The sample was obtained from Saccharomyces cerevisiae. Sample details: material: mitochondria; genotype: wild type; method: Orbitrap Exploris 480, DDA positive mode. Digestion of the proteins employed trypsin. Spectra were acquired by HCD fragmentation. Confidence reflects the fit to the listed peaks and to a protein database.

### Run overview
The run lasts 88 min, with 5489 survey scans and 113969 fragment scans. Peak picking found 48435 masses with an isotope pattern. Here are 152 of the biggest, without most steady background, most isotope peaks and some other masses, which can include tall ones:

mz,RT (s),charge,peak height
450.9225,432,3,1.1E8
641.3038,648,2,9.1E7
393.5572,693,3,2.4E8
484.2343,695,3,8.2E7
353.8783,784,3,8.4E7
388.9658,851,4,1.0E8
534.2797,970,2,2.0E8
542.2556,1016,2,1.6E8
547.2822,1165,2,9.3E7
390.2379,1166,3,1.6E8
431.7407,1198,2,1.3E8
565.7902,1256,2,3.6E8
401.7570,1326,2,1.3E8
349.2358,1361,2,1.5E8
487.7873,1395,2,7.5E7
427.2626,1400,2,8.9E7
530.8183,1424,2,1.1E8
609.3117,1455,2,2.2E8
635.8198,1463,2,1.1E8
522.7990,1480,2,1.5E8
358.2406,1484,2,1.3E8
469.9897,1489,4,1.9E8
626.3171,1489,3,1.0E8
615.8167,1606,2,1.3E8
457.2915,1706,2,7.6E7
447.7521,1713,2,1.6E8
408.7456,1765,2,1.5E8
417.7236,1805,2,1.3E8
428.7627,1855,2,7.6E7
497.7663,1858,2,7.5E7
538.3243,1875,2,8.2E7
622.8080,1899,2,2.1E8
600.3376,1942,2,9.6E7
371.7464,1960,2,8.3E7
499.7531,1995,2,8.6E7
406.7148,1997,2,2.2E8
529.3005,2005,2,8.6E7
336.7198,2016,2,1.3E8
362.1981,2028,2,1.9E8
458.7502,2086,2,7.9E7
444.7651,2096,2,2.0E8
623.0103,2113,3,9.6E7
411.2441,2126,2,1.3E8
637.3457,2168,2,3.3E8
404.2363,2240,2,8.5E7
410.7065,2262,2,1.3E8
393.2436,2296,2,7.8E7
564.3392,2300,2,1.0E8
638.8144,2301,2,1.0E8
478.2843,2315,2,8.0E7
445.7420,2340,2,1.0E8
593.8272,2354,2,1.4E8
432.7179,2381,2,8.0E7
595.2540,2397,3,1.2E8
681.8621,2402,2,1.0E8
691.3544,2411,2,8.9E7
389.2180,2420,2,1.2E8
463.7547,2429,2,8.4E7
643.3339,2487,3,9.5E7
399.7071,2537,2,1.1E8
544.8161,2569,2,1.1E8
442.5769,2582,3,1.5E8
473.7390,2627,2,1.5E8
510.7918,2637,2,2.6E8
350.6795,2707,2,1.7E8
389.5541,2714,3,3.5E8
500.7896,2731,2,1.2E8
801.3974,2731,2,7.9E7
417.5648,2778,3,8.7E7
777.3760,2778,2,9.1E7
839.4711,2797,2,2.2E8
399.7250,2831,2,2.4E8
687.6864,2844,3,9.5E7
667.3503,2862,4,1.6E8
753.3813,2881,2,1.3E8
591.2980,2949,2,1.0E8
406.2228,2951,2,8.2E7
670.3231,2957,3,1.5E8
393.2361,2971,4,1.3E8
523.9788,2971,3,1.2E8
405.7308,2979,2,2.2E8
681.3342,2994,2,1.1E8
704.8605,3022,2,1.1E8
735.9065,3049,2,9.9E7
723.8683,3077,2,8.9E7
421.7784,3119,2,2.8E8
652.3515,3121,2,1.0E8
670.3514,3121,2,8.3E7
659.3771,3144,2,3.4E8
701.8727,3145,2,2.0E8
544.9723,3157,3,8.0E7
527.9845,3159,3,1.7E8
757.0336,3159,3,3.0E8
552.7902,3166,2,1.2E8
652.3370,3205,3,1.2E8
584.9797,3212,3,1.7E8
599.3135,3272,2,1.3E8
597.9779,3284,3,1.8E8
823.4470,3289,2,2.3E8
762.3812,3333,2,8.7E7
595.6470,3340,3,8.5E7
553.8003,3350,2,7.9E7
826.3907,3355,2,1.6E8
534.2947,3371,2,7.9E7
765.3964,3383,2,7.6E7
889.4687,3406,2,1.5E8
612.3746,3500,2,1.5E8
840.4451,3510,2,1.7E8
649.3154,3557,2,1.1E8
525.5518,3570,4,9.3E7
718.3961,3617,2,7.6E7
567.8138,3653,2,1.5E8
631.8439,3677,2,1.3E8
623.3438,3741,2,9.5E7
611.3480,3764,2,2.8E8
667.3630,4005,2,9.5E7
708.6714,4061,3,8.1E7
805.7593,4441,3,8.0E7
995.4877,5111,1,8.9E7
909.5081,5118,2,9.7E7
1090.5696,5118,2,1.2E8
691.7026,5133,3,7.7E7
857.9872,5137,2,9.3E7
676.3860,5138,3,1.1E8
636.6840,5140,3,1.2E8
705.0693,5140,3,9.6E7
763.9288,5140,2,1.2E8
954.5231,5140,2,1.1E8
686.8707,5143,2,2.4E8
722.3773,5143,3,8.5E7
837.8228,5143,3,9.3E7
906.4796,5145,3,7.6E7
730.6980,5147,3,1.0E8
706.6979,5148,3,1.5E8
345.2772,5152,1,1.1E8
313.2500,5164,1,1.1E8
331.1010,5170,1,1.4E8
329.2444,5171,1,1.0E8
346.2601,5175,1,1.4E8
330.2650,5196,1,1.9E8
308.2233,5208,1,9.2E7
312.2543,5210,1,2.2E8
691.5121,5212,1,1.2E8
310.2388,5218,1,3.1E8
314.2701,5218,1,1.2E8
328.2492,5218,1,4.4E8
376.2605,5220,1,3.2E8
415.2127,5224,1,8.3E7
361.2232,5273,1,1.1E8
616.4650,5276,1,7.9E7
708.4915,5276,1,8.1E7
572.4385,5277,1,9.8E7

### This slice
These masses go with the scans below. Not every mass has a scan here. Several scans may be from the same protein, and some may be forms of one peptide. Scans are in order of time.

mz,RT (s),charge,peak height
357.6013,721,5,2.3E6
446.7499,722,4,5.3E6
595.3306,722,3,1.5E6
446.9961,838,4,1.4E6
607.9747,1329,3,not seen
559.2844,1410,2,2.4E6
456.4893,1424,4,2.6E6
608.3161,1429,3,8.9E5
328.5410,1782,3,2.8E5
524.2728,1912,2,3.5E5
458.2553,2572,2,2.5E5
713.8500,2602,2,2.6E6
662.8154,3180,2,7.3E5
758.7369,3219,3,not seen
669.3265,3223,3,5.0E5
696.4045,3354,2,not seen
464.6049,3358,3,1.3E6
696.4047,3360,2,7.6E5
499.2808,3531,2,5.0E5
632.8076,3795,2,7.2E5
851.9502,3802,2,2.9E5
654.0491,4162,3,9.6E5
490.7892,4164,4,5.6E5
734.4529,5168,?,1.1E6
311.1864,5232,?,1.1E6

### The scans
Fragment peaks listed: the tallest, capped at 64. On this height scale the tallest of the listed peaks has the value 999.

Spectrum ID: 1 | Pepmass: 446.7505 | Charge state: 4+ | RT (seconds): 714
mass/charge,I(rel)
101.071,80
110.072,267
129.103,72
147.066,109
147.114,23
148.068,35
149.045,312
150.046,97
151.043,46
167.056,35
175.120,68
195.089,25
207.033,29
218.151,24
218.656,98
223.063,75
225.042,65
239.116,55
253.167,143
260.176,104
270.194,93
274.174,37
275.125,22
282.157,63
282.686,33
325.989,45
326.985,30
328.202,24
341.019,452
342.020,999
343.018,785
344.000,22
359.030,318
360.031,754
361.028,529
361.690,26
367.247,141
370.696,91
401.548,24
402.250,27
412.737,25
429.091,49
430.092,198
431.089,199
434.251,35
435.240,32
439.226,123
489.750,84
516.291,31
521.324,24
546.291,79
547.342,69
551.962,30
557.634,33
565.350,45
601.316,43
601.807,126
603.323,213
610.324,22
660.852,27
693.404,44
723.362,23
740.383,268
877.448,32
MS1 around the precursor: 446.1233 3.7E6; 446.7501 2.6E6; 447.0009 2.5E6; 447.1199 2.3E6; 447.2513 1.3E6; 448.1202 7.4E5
Best candidate: IRPPTQLTHHSNNLR
Assignment confidence: 0.99
Peak labels: 175.120 [y1] | 402.250 [y3] | 516.291 [y4] | 603.323 [y5] | 740.383 [y6] | 370.696 [y6++] | 877.448 [y7] | 439.226 [y7++] | 489.750 [y8++] | 546.291 [y9++] | 610.324 [y10++] | 660.852 [y11++] | 557.634 [y14+++] | 270.194 [b2] | 367.247 [b3] | 565.350 [b5] | 693.404 [b6] | 723.362 [y6-NH3] | 361.690 [y6-H2O++] | 601.316 [y10-H2O++] | 601.807 [y10-NH3++] | 253.167 [b2-NH3] | 547.342 [b5-H2O] | 274.174 [b5-H2O++] | 101.071 [imm. Q] | 110.072 [imm. H]

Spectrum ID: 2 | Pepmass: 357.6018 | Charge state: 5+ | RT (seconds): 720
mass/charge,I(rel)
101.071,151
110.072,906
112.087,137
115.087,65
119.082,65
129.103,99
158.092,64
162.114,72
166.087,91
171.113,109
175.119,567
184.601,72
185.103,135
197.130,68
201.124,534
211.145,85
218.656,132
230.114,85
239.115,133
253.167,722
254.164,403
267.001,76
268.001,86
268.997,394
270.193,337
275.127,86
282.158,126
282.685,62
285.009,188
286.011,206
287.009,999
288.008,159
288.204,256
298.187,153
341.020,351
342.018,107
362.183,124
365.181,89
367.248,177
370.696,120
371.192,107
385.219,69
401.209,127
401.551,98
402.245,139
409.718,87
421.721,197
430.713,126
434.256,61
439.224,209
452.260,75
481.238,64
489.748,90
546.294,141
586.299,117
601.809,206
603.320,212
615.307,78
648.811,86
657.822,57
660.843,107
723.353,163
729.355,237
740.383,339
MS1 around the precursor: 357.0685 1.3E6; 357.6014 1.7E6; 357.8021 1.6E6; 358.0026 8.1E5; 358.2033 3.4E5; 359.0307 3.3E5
The same neutral mass as scan 1, at another charge and at about the same time. Recurring here: that scan's y3, y5, y6, y6++, y7++, y8++, y9++ and y11++.
Best candidate: IRPPTQLTHHSNNLR
Assignment confidence: 0.99
Peak labels: 175.119 [y1] | 288.204 [y2] | 402.245 [y3] | 603.320 [y5] | 740.383 [y6] | 370.696 [y6++] | 439.224 [y7++] | 489.748 [y8++] | 546.294 [y9++] | 660.843 [y11++] | 270.193 [b2] | 367.248 [b3] | 158.092 [y1-NH3] | 385.219 [y3-NH3] | 586.299 [y5-NH3] | 723.353 [y6-NH3] | 362.183 [y6-NH3++] | 430.713 [y7-NH3++] | 481.238 [y8-NH3++] | 601.809 [y10-NH3++] | 253.167 [b2-NH3] | 230.114 [int(TQ)] | 239.115 [int(TH)] | 254.164 [int(RP)] | 275.127 [int(HH)] | 452.260 [int(RPPT)] | 101.071 [imm. Q] | 110.072 [imm. H] | 112.087 [imm. R-NH3]

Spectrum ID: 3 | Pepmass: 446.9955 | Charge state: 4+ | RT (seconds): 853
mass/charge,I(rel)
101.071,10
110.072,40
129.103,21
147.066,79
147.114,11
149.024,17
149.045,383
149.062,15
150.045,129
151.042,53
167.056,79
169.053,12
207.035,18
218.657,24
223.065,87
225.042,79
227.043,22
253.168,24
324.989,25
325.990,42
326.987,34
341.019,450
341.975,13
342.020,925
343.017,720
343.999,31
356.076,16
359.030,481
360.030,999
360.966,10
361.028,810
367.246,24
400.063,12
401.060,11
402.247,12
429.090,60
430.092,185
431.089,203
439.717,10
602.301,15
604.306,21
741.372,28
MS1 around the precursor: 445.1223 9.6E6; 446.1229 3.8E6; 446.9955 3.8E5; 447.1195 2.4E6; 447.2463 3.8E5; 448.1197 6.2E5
Against scan 1, this peptide measures about 0.98 Da heavier. Shared peaks include scan 1's b3 and y3. Shifted by that mass, divided by the ion's charge: scan 1's y5 to 604.306, y6 to 741.372, y7++ to 439.717.
Best candidate: IRPPTQLTHHSN(deam)NLR
Assignment confidence: 0.75
Peak labels: 402.247 [y3] | 604.306 [y5] | 741.372 [y6] | 439.717 [y7++] | 367.246 [b3] | 602.301 [y10-NH3++] | 253.168 [b2-NH3] | 101.071 [imm. Q] | 110.072 [imm. H]

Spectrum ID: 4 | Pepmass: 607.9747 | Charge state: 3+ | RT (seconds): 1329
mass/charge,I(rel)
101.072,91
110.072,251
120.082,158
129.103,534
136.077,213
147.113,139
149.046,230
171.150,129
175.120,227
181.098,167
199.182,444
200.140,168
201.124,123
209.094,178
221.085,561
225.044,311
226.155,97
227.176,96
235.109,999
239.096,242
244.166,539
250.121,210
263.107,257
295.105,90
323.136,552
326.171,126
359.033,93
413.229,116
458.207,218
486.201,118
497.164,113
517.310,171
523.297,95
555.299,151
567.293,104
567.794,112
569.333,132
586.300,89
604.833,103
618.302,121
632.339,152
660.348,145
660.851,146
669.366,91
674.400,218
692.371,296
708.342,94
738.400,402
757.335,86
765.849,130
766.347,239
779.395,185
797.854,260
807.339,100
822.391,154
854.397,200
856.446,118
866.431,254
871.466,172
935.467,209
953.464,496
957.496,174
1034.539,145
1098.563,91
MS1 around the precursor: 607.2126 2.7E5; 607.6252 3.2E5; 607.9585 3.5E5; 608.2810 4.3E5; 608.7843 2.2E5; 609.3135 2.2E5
Best candidate: (pyro)-QPNYQVGDAKPLHM(ox)PK
Assignment confidence: 0.99
Peak labels: 147.113 [y1] | 244.166 [y2] | 738.400 [y6] | 555.299 [y10++] | 604.833 [y11++] | 209.094 [b2] | 323.136 [b3] | 486.201 [b4] | 129.103 [y1-H2O] | 226.155 [y2-H2O] | 674.400 [y6-CH4SO] | 1034.539 [y9-H2O] | 523.297 [y10-CH4SO++] | 660.348 [y12-NH3++] | 181.098 [a2] | 458.207 [a4] | 101.072 [imm. Q] | 110.072 [imm. H] | 136.077 [imm. Y] | 660.851 [y12-NH3++ iso1]

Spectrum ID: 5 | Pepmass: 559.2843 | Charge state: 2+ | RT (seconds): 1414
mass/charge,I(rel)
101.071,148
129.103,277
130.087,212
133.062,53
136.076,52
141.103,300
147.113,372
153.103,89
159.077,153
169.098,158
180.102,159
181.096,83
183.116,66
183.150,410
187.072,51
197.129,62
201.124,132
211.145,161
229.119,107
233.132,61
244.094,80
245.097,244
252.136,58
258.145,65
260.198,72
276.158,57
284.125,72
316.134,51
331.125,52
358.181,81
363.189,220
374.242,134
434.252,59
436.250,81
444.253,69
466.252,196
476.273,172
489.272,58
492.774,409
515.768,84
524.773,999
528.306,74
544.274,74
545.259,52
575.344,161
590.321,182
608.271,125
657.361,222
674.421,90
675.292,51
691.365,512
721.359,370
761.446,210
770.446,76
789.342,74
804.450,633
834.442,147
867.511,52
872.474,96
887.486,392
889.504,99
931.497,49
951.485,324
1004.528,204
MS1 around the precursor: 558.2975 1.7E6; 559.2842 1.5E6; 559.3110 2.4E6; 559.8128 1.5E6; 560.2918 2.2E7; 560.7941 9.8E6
Best candidate: DAPIIEM(ox)AGGK
Assignment confidence: 0.99
Peak labels: 147.113 [y1] | 608.271 [y6] | 721.359 [y7] | 834.442 [y8] | 931.497 [y9] | 466.252 [y9++] | 187.072 [b2] | 284.125 [b3] | 129.103 [y1-H2O] | 130.087 [y1-NH3] | 544.274 [y6-CH4SO] | 657.361 [y7-CH4SO] | 770.446 [y8-CH4SO] | 434.252 [y9-CH4SO++] | 159.077 [a2]
Further peaks fit a co-eluting peptide: IDQSVVISEK, charge 2, m/z 559.31; its peaks: 229.119 [b2] | 276.158 [y2] | 363.189 [y3] | 476.273 [y4] | 575.344 [y5] | 761.446 [y7] | 889.504 [y8] | 1004.528 [y9]

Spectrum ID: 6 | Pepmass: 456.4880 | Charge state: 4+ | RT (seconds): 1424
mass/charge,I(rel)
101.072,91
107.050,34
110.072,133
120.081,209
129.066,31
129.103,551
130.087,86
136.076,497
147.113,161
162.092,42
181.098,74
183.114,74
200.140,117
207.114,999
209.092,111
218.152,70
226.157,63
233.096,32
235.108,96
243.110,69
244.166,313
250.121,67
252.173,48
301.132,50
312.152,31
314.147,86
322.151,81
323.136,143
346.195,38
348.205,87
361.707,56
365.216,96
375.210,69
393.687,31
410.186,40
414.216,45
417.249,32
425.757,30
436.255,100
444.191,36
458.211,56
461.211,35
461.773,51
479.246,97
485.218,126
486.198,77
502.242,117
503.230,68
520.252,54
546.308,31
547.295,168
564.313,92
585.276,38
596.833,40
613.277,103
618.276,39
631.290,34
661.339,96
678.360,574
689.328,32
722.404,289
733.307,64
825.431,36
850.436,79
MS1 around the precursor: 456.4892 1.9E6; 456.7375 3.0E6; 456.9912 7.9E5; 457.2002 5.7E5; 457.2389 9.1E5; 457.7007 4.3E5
Best candidate: QPNYQVGDAKPLHMPK
Assignment confidence: 0.99
Peak labels: 147.113 [y1] | 244.166 [y2] | 375.210 [y3] | 722.404 [y6] | 361.707 [y6++] | 425.757 [y7++] | 346.195 [y9+++] | 547.295 [y10++] | 596.833 [y11++] | 503.230 [b4] | 631.290 [b5] | 129.103 [y1-H2O] | 130.087 [y1-NH3] | 226.157 [y2-H2O] | 417.249 [y7-NH3++] | 209.092 [b2-NH3] | 322.151 [b3-H2O] | 323.136 [b3-NH3] | 485.218 [b4-H2O] | 486.198 [b4-NH3] | 613.277 [b5-H2O] | 101.072 [a1] | 348.205 [int(PLH)] | 479.246 [int(PLHM)] | 110.072 [imm. H] | 136.076 [imm. Y]

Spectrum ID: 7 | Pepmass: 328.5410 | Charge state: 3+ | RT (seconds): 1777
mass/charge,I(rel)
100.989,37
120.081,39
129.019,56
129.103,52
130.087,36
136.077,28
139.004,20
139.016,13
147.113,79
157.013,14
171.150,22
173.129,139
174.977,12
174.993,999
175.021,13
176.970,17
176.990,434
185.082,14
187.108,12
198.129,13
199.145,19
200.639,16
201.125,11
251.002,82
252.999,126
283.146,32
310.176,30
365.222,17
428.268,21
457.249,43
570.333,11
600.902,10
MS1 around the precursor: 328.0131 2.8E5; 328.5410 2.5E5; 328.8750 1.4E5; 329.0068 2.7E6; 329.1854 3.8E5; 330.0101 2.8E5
Best candidate: KWLPNVVK
Assignment confidence: 0.75
Peak labels: 147.113 [y1] | 173.129 [y3++] | 428.268 [b3] | 129.103 [y1-H2O] | 130.087 [y1-NH3]

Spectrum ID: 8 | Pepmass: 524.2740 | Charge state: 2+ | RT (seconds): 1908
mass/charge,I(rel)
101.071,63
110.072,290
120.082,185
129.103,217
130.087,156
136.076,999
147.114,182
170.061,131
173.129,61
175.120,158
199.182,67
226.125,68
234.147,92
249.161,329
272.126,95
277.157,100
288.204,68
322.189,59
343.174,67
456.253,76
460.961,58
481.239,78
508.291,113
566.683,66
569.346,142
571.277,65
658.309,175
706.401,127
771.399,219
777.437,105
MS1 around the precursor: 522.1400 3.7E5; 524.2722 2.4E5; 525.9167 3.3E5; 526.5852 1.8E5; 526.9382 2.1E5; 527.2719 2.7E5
Best candidate: YLLSSYSSK
Assignment confidence: 0.99
Peak labels: 147.114 [y1] | 234.147 [y2] | 571.277 [y5] | 658.309 [y6] | 771.399 [y7] | 277.157 [b2] | 129.103 [y1-H2O] | 130.087 [y1-NH3] | 249.161 [a2] | 136.076 [imm. Y]

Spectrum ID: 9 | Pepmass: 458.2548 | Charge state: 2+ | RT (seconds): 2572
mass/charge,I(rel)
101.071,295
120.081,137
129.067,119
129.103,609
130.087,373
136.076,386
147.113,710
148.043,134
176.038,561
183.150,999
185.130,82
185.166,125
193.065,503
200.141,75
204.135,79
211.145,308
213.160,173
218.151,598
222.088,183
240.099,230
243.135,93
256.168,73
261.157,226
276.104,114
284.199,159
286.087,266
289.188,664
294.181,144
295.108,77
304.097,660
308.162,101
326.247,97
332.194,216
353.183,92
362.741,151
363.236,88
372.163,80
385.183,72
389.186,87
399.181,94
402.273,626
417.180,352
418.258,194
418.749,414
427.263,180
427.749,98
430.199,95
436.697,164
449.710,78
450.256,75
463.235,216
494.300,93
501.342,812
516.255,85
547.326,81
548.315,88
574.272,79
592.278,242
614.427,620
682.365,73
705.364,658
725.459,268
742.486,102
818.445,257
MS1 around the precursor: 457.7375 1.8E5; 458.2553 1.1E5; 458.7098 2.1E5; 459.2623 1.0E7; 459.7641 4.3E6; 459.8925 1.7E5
Best candidate: PIIEMAGGK
Assignment confidence: 0.99
Peak labels: 147.113 [y1] | 204.135 [y2] | 261.157 [y3] | 332.194 [y4] | 463.235 [y5] | 592.278 [y6] | 705.364 [y7] | 353.183 [y7++] | 818.445 [y8] | 211.145 [b2] | 129.103 [y1-H2O] | 130.087 [y1-NH3] | 574.272 [y6-H2O] | 183.150 [a2]

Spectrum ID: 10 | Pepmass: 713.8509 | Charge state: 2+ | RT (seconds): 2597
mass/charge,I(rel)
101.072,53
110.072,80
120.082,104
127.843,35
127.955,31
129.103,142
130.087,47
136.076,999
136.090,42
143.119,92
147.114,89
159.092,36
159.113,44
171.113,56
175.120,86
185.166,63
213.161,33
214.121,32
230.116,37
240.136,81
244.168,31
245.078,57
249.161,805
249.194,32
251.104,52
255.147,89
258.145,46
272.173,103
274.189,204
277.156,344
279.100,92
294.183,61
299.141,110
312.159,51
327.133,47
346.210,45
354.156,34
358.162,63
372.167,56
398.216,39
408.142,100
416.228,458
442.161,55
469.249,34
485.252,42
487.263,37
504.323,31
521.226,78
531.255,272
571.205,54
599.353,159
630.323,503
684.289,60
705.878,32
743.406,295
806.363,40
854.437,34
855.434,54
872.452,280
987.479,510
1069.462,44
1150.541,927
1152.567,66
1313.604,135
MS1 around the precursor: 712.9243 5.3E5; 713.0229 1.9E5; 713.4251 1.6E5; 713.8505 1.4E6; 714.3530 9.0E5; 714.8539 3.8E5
Best candidate: IYYDEIVN(deam)GSPR
Assignment confidence: 0.99
Peak labels: 175.120 [y1] | 272.173 [y2] | 416.228 [y4] | 531.255 [y5] | 630.323 [y6] | 743.406 [y7] | 872.452 [y8] | 987.479 [y9] | 1150.541 [y10] | 1313.604 [y11] | 277.156 [b2] | 684.289 [b5] | 255.147 [y2-NH3] | 398.216 [y4-H2O] | 854.437 [y8-H2O] | 249.161 [a2] | 185.166 [int(IV-CO)] | 213.161 [int(IV)] | 245.078 [int(DE)] | 251.104 [int(YD-CO)] | 279.100 [int(YD)] | 299.141 [int(YY-CO)] | 327.133 [int(YY)] | 358.162 [int(DEI)] | 408.142 [int(YDE)] | 442.161 [int(YYD)] | 521.226 [int(YDEI)] | 571.205 [int(YYDE)] | 136.076 [imm. Y]

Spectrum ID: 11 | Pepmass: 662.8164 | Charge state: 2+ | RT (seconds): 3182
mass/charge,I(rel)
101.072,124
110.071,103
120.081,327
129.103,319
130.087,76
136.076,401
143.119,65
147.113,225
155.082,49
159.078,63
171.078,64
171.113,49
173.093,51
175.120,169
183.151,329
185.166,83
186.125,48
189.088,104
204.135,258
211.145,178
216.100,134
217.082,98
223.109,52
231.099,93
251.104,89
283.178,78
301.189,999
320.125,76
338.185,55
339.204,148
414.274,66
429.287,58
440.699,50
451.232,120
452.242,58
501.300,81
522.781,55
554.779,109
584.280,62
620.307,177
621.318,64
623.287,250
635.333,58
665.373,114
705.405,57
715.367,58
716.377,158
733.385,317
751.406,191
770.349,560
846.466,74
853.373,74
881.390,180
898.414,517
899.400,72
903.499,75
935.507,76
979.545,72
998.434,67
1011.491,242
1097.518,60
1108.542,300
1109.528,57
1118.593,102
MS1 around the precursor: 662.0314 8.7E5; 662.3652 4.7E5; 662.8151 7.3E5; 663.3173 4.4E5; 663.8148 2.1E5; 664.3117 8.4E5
Best candidate: SEPLQFGDFER
Assignment confidence: 0.99
Peak labels: 175.120 [y1] | 451.232 [y3] | 623.287 [y5] | 770.349 [y6] | 898.414 [y7] | 1011.491 [y8] | 1108.542 [y9] | 554.779 [y9++] | 217.082 [b2] | 881.390 [y7-NH3] | 440.699 [y7-H2O++] | 189.088 [a2] | 320.125 [int(FGD)] | 339.204 [int(PLQ)] | 101.072 [imm. Q] | 120.081 [imm. F]
Further peaks fit a co-eluting peptide: KFNTEIIGTGGLSYSLPGK, charge 3, m/z 661.36; its peaks: 147.113 [y1] | 204.135 [y2] | 301.189 [y3] | 414.274 [y4] | 620.307 [b5] | 751.406 [y7] | 903.499 [b8] | 1118.593 [b11]

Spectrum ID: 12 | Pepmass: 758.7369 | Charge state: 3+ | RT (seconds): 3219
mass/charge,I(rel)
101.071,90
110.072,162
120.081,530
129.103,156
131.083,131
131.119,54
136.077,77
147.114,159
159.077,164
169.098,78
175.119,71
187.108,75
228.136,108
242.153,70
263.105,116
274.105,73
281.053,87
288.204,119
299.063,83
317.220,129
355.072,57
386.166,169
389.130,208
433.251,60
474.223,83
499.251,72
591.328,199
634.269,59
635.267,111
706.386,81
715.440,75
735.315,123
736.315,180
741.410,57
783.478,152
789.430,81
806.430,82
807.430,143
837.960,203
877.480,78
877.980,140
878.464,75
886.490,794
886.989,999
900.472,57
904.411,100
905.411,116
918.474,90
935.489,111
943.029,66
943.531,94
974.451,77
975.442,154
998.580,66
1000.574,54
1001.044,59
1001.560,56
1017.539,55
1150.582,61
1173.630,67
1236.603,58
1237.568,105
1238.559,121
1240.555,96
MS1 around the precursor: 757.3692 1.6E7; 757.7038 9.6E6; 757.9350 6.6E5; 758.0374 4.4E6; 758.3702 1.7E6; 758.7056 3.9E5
Best candidate: SADDLPPSSHIRPWSIPELR via the M+1 peak
Assignment confidence: 0.90
Peak labels: 175.119 [y1] | 288.204 [y2] | 789.430 [y13++] | 837.960 [y14++] | 886.490 [y15++] | 943.029 [y16++] | 159.077 [b2] | 274.105 [b3] | 389.130 [b4] | 877.480 [y15-H2O++] | 877.980 [y15-NH3++] | 131.083 [a2] | 110.072 [imm. H] | 886.989 [y15++ iso1] | 943.531 [y16++ iso1]

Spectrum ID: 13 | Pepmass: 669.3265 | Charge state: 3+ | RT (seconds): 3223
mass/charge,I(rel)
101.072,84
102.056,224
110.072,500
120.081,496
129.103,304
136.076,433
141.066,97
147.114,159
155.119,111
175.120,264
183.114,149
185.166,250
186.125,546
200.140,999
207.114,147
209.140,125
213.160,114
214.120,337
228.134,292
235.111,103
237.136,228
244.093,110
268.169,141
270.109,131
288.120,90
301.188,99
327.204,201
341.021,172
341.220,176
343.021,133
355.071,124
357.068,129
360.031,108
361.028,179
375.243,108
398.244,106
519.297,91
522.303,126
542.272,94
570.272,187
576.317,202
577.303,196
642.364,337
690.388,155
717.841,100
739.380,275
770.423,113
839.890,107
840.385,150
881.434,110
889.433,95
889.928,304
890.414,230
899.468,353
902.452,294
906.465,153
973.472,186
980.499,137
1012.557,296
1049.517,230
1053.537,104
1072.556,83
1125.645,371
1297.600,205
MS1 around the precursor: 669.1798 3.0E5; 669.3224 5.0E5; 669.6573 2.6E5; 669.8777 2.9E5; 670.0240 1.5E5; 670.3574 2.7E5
Best candidate: NIVGSTHDEFSELSN(deam)SIR
Assignment confidence: 0.95
Peak labels: 175.120 [y1] | 375.243 [y3] | 577.303 [y5] | 690.388 [y6] | 906.465 [y8] | 1053.537 [y9] | 1297.600 [y11] | 717.841 [y12++] | 840.385 [y15++] | 889.928 [y16++] | 228.134 [b2] | 327.204 [b3] | 889.433 [y8-NH3] | 200.140 [a2] | 102.056 [imm. E] | 110.072 [imm. H] | 120.081 [imm. F]

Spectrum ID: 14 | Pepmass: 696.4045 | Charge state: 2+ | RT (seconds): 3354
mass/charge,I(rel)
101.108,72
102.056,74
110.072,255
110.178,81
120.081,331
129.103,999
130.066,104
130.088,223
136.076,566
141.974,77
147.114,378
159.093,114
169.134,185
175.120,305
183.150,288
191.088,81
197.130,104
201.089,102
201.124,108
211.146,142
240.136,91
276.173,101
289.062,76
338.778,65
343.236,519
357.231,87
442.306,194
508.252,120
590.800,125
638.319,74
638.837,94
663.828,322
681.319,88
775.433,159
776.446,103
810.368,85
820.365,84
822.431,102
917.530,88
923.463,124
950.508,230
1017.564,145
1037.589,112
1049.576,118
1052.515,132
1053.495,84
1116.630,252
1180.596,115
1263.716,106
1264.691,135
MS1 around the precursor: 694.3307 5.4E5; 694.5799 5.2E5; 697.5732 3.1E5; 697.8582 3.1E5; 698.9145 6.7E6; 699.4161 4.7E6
Best candidate: KFVELFADVPVK
Assignment confidence: 0.99
Peak labels: 147.114 [y1] | 343.236 [y3] | 442.306 [y4] | 775.433 [y7] | 1017.564 [y9] | 1116.630 [y10] | 1263.716 [y11] | 276.173 [b2] | 950.508 [b8] | 1049.576 [b9] | 129.103 [y1-H2O] | 130.088 [y1-NH3] | 357.231 [b3-H2O] | 101.108 [a1] | 102.056 [imm. E] | 120.081 [imm. F]

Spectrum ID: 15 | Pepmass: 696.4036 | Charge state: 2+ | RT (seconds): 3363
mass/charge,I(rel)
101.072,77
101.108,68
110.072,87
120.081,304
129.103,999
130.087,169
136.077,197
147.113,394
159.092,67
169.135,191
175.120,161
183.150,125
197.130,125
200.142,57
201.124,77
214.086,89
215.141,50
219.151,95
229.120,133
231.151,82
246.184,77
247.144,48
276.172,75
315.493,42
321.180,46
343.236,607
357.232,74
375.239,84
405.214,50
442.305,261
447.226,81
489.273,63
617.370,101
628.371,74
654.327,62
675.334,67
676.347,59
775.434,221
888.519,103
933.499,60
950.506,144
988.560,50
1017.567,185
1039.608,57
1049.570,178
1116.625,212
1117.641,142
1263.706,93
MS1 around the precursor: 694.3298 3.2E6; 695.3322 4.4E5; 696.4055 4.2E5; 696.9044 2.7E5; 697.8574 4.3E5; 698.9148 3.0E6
Same precursor as scan 14 and at about the same time. The peaks in common include scan 14's b9, y1, y3, y4, y7, y9, y10 and y11.
Best candidate: KFVELFADVPVK
Assignment confidence: 0.99
Peak labels: 147.113 [y1] | 246.184 [y2] | 343.236 [y3] | 442.305 [y4] | 628.371 [y6] | 775.434 [y7] | 888.519 [y8] | 1017.567 [y9] | 1116.625 [y10] | 1263.706 [y11] | 276.172 [b2] | 375.239 [b3] | 617.370 [b5] | 950.506 [b8] | 1049.570 [b9] | 129.103 [y1-H2O] | 130.087 [y1-NH3] | 357.232 [b3-H2O] | 101.108 [a1] | 169.135 [int(VP-CO)] | 197.130 [int(VP)] | 201.124 [int(VE-CO)] | 219.151 [int(FV-CO)] | 229.120 [int(VE)] | 247.144 [int(FV)] | 447.226 [int(LFAD)] | 489.273 [int(FVEL)] | 120.081 [imm. F]

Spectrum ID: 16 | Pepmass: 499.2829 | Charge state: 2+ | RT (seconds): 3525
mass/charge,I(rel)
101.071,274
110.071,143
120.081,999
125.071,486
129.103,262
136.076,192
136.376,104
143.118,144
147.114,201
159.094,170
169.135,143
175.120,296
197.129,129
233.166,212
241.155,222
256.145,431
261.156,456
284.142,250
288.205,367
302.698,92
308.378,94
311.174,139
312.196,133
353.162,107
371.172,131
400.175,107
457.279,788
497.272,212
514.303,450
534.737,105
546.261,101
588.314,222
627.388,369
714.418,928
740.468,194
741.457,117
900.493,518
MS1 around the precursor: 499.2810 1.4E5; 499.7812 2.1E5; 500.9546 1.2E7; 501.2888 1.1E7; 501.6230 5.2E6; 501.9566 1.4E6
Best candidate: PWSIPELR
Assignment confidence: 0.90
Peak labels: 175.120 [y1] | 288.205 [y2] | 514.303 [y4] | 627.388 [y5] | 714.418 [y6] | 900.493 [y7] | 284.142 [b2] | 371.172 [b3] | 497.272 [y4-NH3] | 353.162 [b3-H2O] | 256.145 [a2] | 159.094 [imm. W]

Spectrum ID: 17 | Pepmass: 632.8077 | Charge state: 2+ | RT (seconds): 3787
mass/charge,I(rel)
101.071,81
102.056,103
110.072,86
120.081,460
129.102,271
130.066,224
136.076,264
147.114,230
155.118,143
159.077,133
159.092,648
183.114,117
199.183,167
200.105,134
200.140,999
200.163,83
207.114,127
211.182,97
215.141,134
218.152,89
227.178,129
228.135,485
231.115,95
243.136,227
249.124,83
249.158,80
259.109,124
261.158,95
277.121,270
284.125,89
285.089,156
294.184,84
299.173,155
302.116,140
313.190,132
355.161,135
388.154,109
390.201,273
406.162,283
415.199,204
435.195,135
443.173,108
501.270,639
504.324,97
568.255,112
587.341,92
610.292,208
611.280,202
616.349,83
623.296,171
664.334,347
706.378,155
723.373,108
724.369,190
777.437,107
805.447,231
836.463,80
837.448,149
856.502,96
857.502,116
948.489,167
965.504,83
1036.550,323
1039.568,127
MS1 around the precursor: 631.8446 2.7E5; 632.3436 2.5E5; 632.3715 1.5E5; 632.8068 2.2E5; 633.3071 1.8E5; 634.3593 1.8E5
Best candidate: WDWIYPGEAK
Assignment confidence: 0.99
Peak labels: 147.114 [y1] | 218.152 [y2] | 501.270 [y5] | 664.334 [y6] | 302.116 [b2] | 129.102 [y1-H2O] | 200.140 [y2-H2O] | 102.056 [imm. E] | 136.076 [imm. Y] | 159.092 [imm. W]
Further peaks fit a co-eluting peptide: NLAQLLGYENK, charge 2, m/z 631.84; its peaks: 228.135 [b2] | 261.158 [y2] | 299.173 [b3] | 390.201 [y3] | 610.292 [y5] | 723.373 [y6] | 836.463 [y7]

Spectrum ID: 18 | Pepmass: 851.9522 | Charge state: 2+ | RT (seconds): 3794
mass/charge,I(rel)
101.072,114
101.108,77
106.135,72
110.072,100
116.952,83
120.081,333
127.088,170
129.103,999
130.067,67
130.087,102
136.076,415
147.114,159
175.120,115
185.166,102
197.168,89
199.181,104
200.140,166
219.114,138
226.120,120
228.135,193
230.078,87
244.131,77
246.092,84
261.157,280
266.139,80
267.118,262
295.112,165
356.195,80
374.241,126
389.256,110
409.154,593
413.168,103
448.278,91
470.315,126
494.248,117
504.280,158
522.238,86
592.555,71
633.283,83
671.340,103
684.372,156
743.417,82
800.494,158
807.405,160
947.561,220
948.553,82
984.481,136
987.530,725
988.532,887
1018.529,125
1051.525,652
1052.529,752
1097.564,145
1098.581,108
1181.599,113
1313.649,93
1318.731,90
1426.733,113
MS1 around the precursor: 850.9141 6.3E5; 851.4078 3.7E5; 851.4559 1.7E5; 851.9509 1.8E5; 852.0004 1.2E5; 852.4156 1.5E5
Best candidate: KFLDTLANDYFLNK via the M+1 peak
Assignment confidence: 0.99
Peak labels: 147.114 [y1] | 261.157 [y2] | 374.241 [y3] | 684.372 [y5] | 984.481 [y8] | 1097.564 [y9] | 1313.649 [y11] | 1426.733 [y12] | 389.256 [b3] | 504.280 [b4] | 1018.529 [b9] | 1181.599 [b10] | 129.103 [y1-H2O] | 130.087 [y1-NH3] | 244.131 [y2-NH3] | 101.108 [a1] | 120.081 [imm. F] | 136.076 [imm. Y]

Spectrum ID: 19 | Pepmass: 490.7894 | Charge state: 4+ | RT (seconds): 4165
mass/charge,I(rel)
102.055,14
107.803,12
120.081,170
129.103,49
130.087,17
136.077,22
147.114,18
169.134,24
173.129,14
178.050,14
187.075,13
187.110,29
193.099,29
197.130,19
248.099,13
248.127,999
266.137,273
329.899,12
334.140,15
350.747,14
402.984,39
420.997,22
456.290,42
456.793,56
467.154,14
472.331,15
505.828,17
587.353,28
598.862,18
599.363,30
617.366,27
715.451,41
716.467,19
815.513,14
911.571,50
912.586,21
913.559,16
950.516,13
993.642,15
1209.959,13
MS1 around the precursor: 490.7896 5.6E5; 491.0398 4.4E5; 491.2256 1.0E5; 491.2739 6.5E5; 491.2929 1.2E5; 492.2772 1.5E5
Compared with scan 14, the neutral mass is about 568.33 Da heavier. Recurring here: that scan's b8. Moved by the same mass: that scan's y1 to 715.451 (y6 here), y3 to 911.571 (y8 here).
Best candidate: KFVELFADVPVKDILAR
Assignment confidence: 0.90
Peak labels: 472.331 [y4] | 587.353 [y5] | 715.451 [y6] | 911.571 [y8] | 456.290 [y8++] | 505.828 [y9++] | 598.862 [y11++] | 617.366 [b5] | 950.516 [b8] | 599.363 [b5-H2O] | 102.055 [imm. E] | 120.081 [imm. F]

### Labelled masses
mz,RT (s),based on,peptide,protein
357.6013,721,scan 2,IRPPTQLTHHSNNLR,MRPL4
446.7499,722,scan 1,IRPPTQLTHHSNNLR,MRPL4
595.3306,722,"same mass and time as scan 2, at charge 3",IRPPTQLTHHSNNLR,MRPL4
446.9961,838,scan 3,IRPPTQLTHHSN(deam)NLR (uncertain),"MRPL4, if the peptide is right"
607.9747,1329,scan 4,(pyro)-QPNYQVGDAKPLHM(ox)PK,MRPL24
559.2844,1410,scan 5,DAPIIEM(ox)AGGK,MRPL24
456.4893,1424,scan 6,QPNYQVGDAKPLHMPK,MRPL24
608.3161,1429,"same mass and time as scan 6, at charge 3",QPNYQVGDAKPLHMPK,MRPL24
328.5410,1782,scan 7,KWLPNVVK (uncertain),"MRPL24, if the peptide is right"
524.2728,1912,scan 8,YLLSSYSSK,ATP22
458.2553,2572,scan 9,PIIEMAGGK,MRPL24
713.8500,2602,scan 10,IYYDEIVN(deam)GSPR,MRPL24
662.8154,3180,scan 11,SEPLQFGDFER,ATP22
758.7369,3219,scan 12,SADDLPPSSHIRPWSIPELR via the M+1 peak,MRPL4
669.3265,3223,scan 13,NIVGSTHDEFSELSN(deam)SIR,MRPL4
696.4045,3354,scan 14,KFVELFADVPVK,MRPL24
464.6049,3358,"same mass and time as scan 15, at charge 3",KFVELFADVPVK,MRPL24
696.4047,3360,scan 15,KFVELFADVPVK,MRPL24
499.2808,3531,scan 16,PWSIPELR,MRPL4
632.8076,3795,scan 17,WDWIYPGEAK,COX10
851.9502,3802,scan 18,KFLDTLANDYFLNK via the M+1 peak,MRPL4
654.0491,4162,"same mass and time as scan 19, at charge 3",KFVELFADVPVKDILAR,MRPL24
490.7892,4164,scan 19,KFVELFADVPVKDILAR,MRPL24
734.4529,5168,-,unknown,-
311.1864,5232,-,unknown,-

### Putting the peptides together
- Scans 1, 2, 12, 13, 16 and 18: 5 peptides of Large ribosomal subunit protein uL29m (MRPL4, P36517). These scans cover residues 34-48, 80-99, 129-146 and 178-191 of its 319 residues. Scan 3 may belong here too.
- Scans 4, 5, 6, 9, 10, 14, 15 and 19: 6 peptides of Large ribosomal subunit protein bL28m (MRPL24, P36525). These scans cover residues 35-50, 172-182, 186-197 and 229-245 of its 258 residues. Scan 7 may belong here too.
- Scans 8 and 11: 2 peptides of Mitochondrial translation factor ATP22 (ATP22, P50273). These scans cover residues 56-66 and 387-395 of its 684 residues.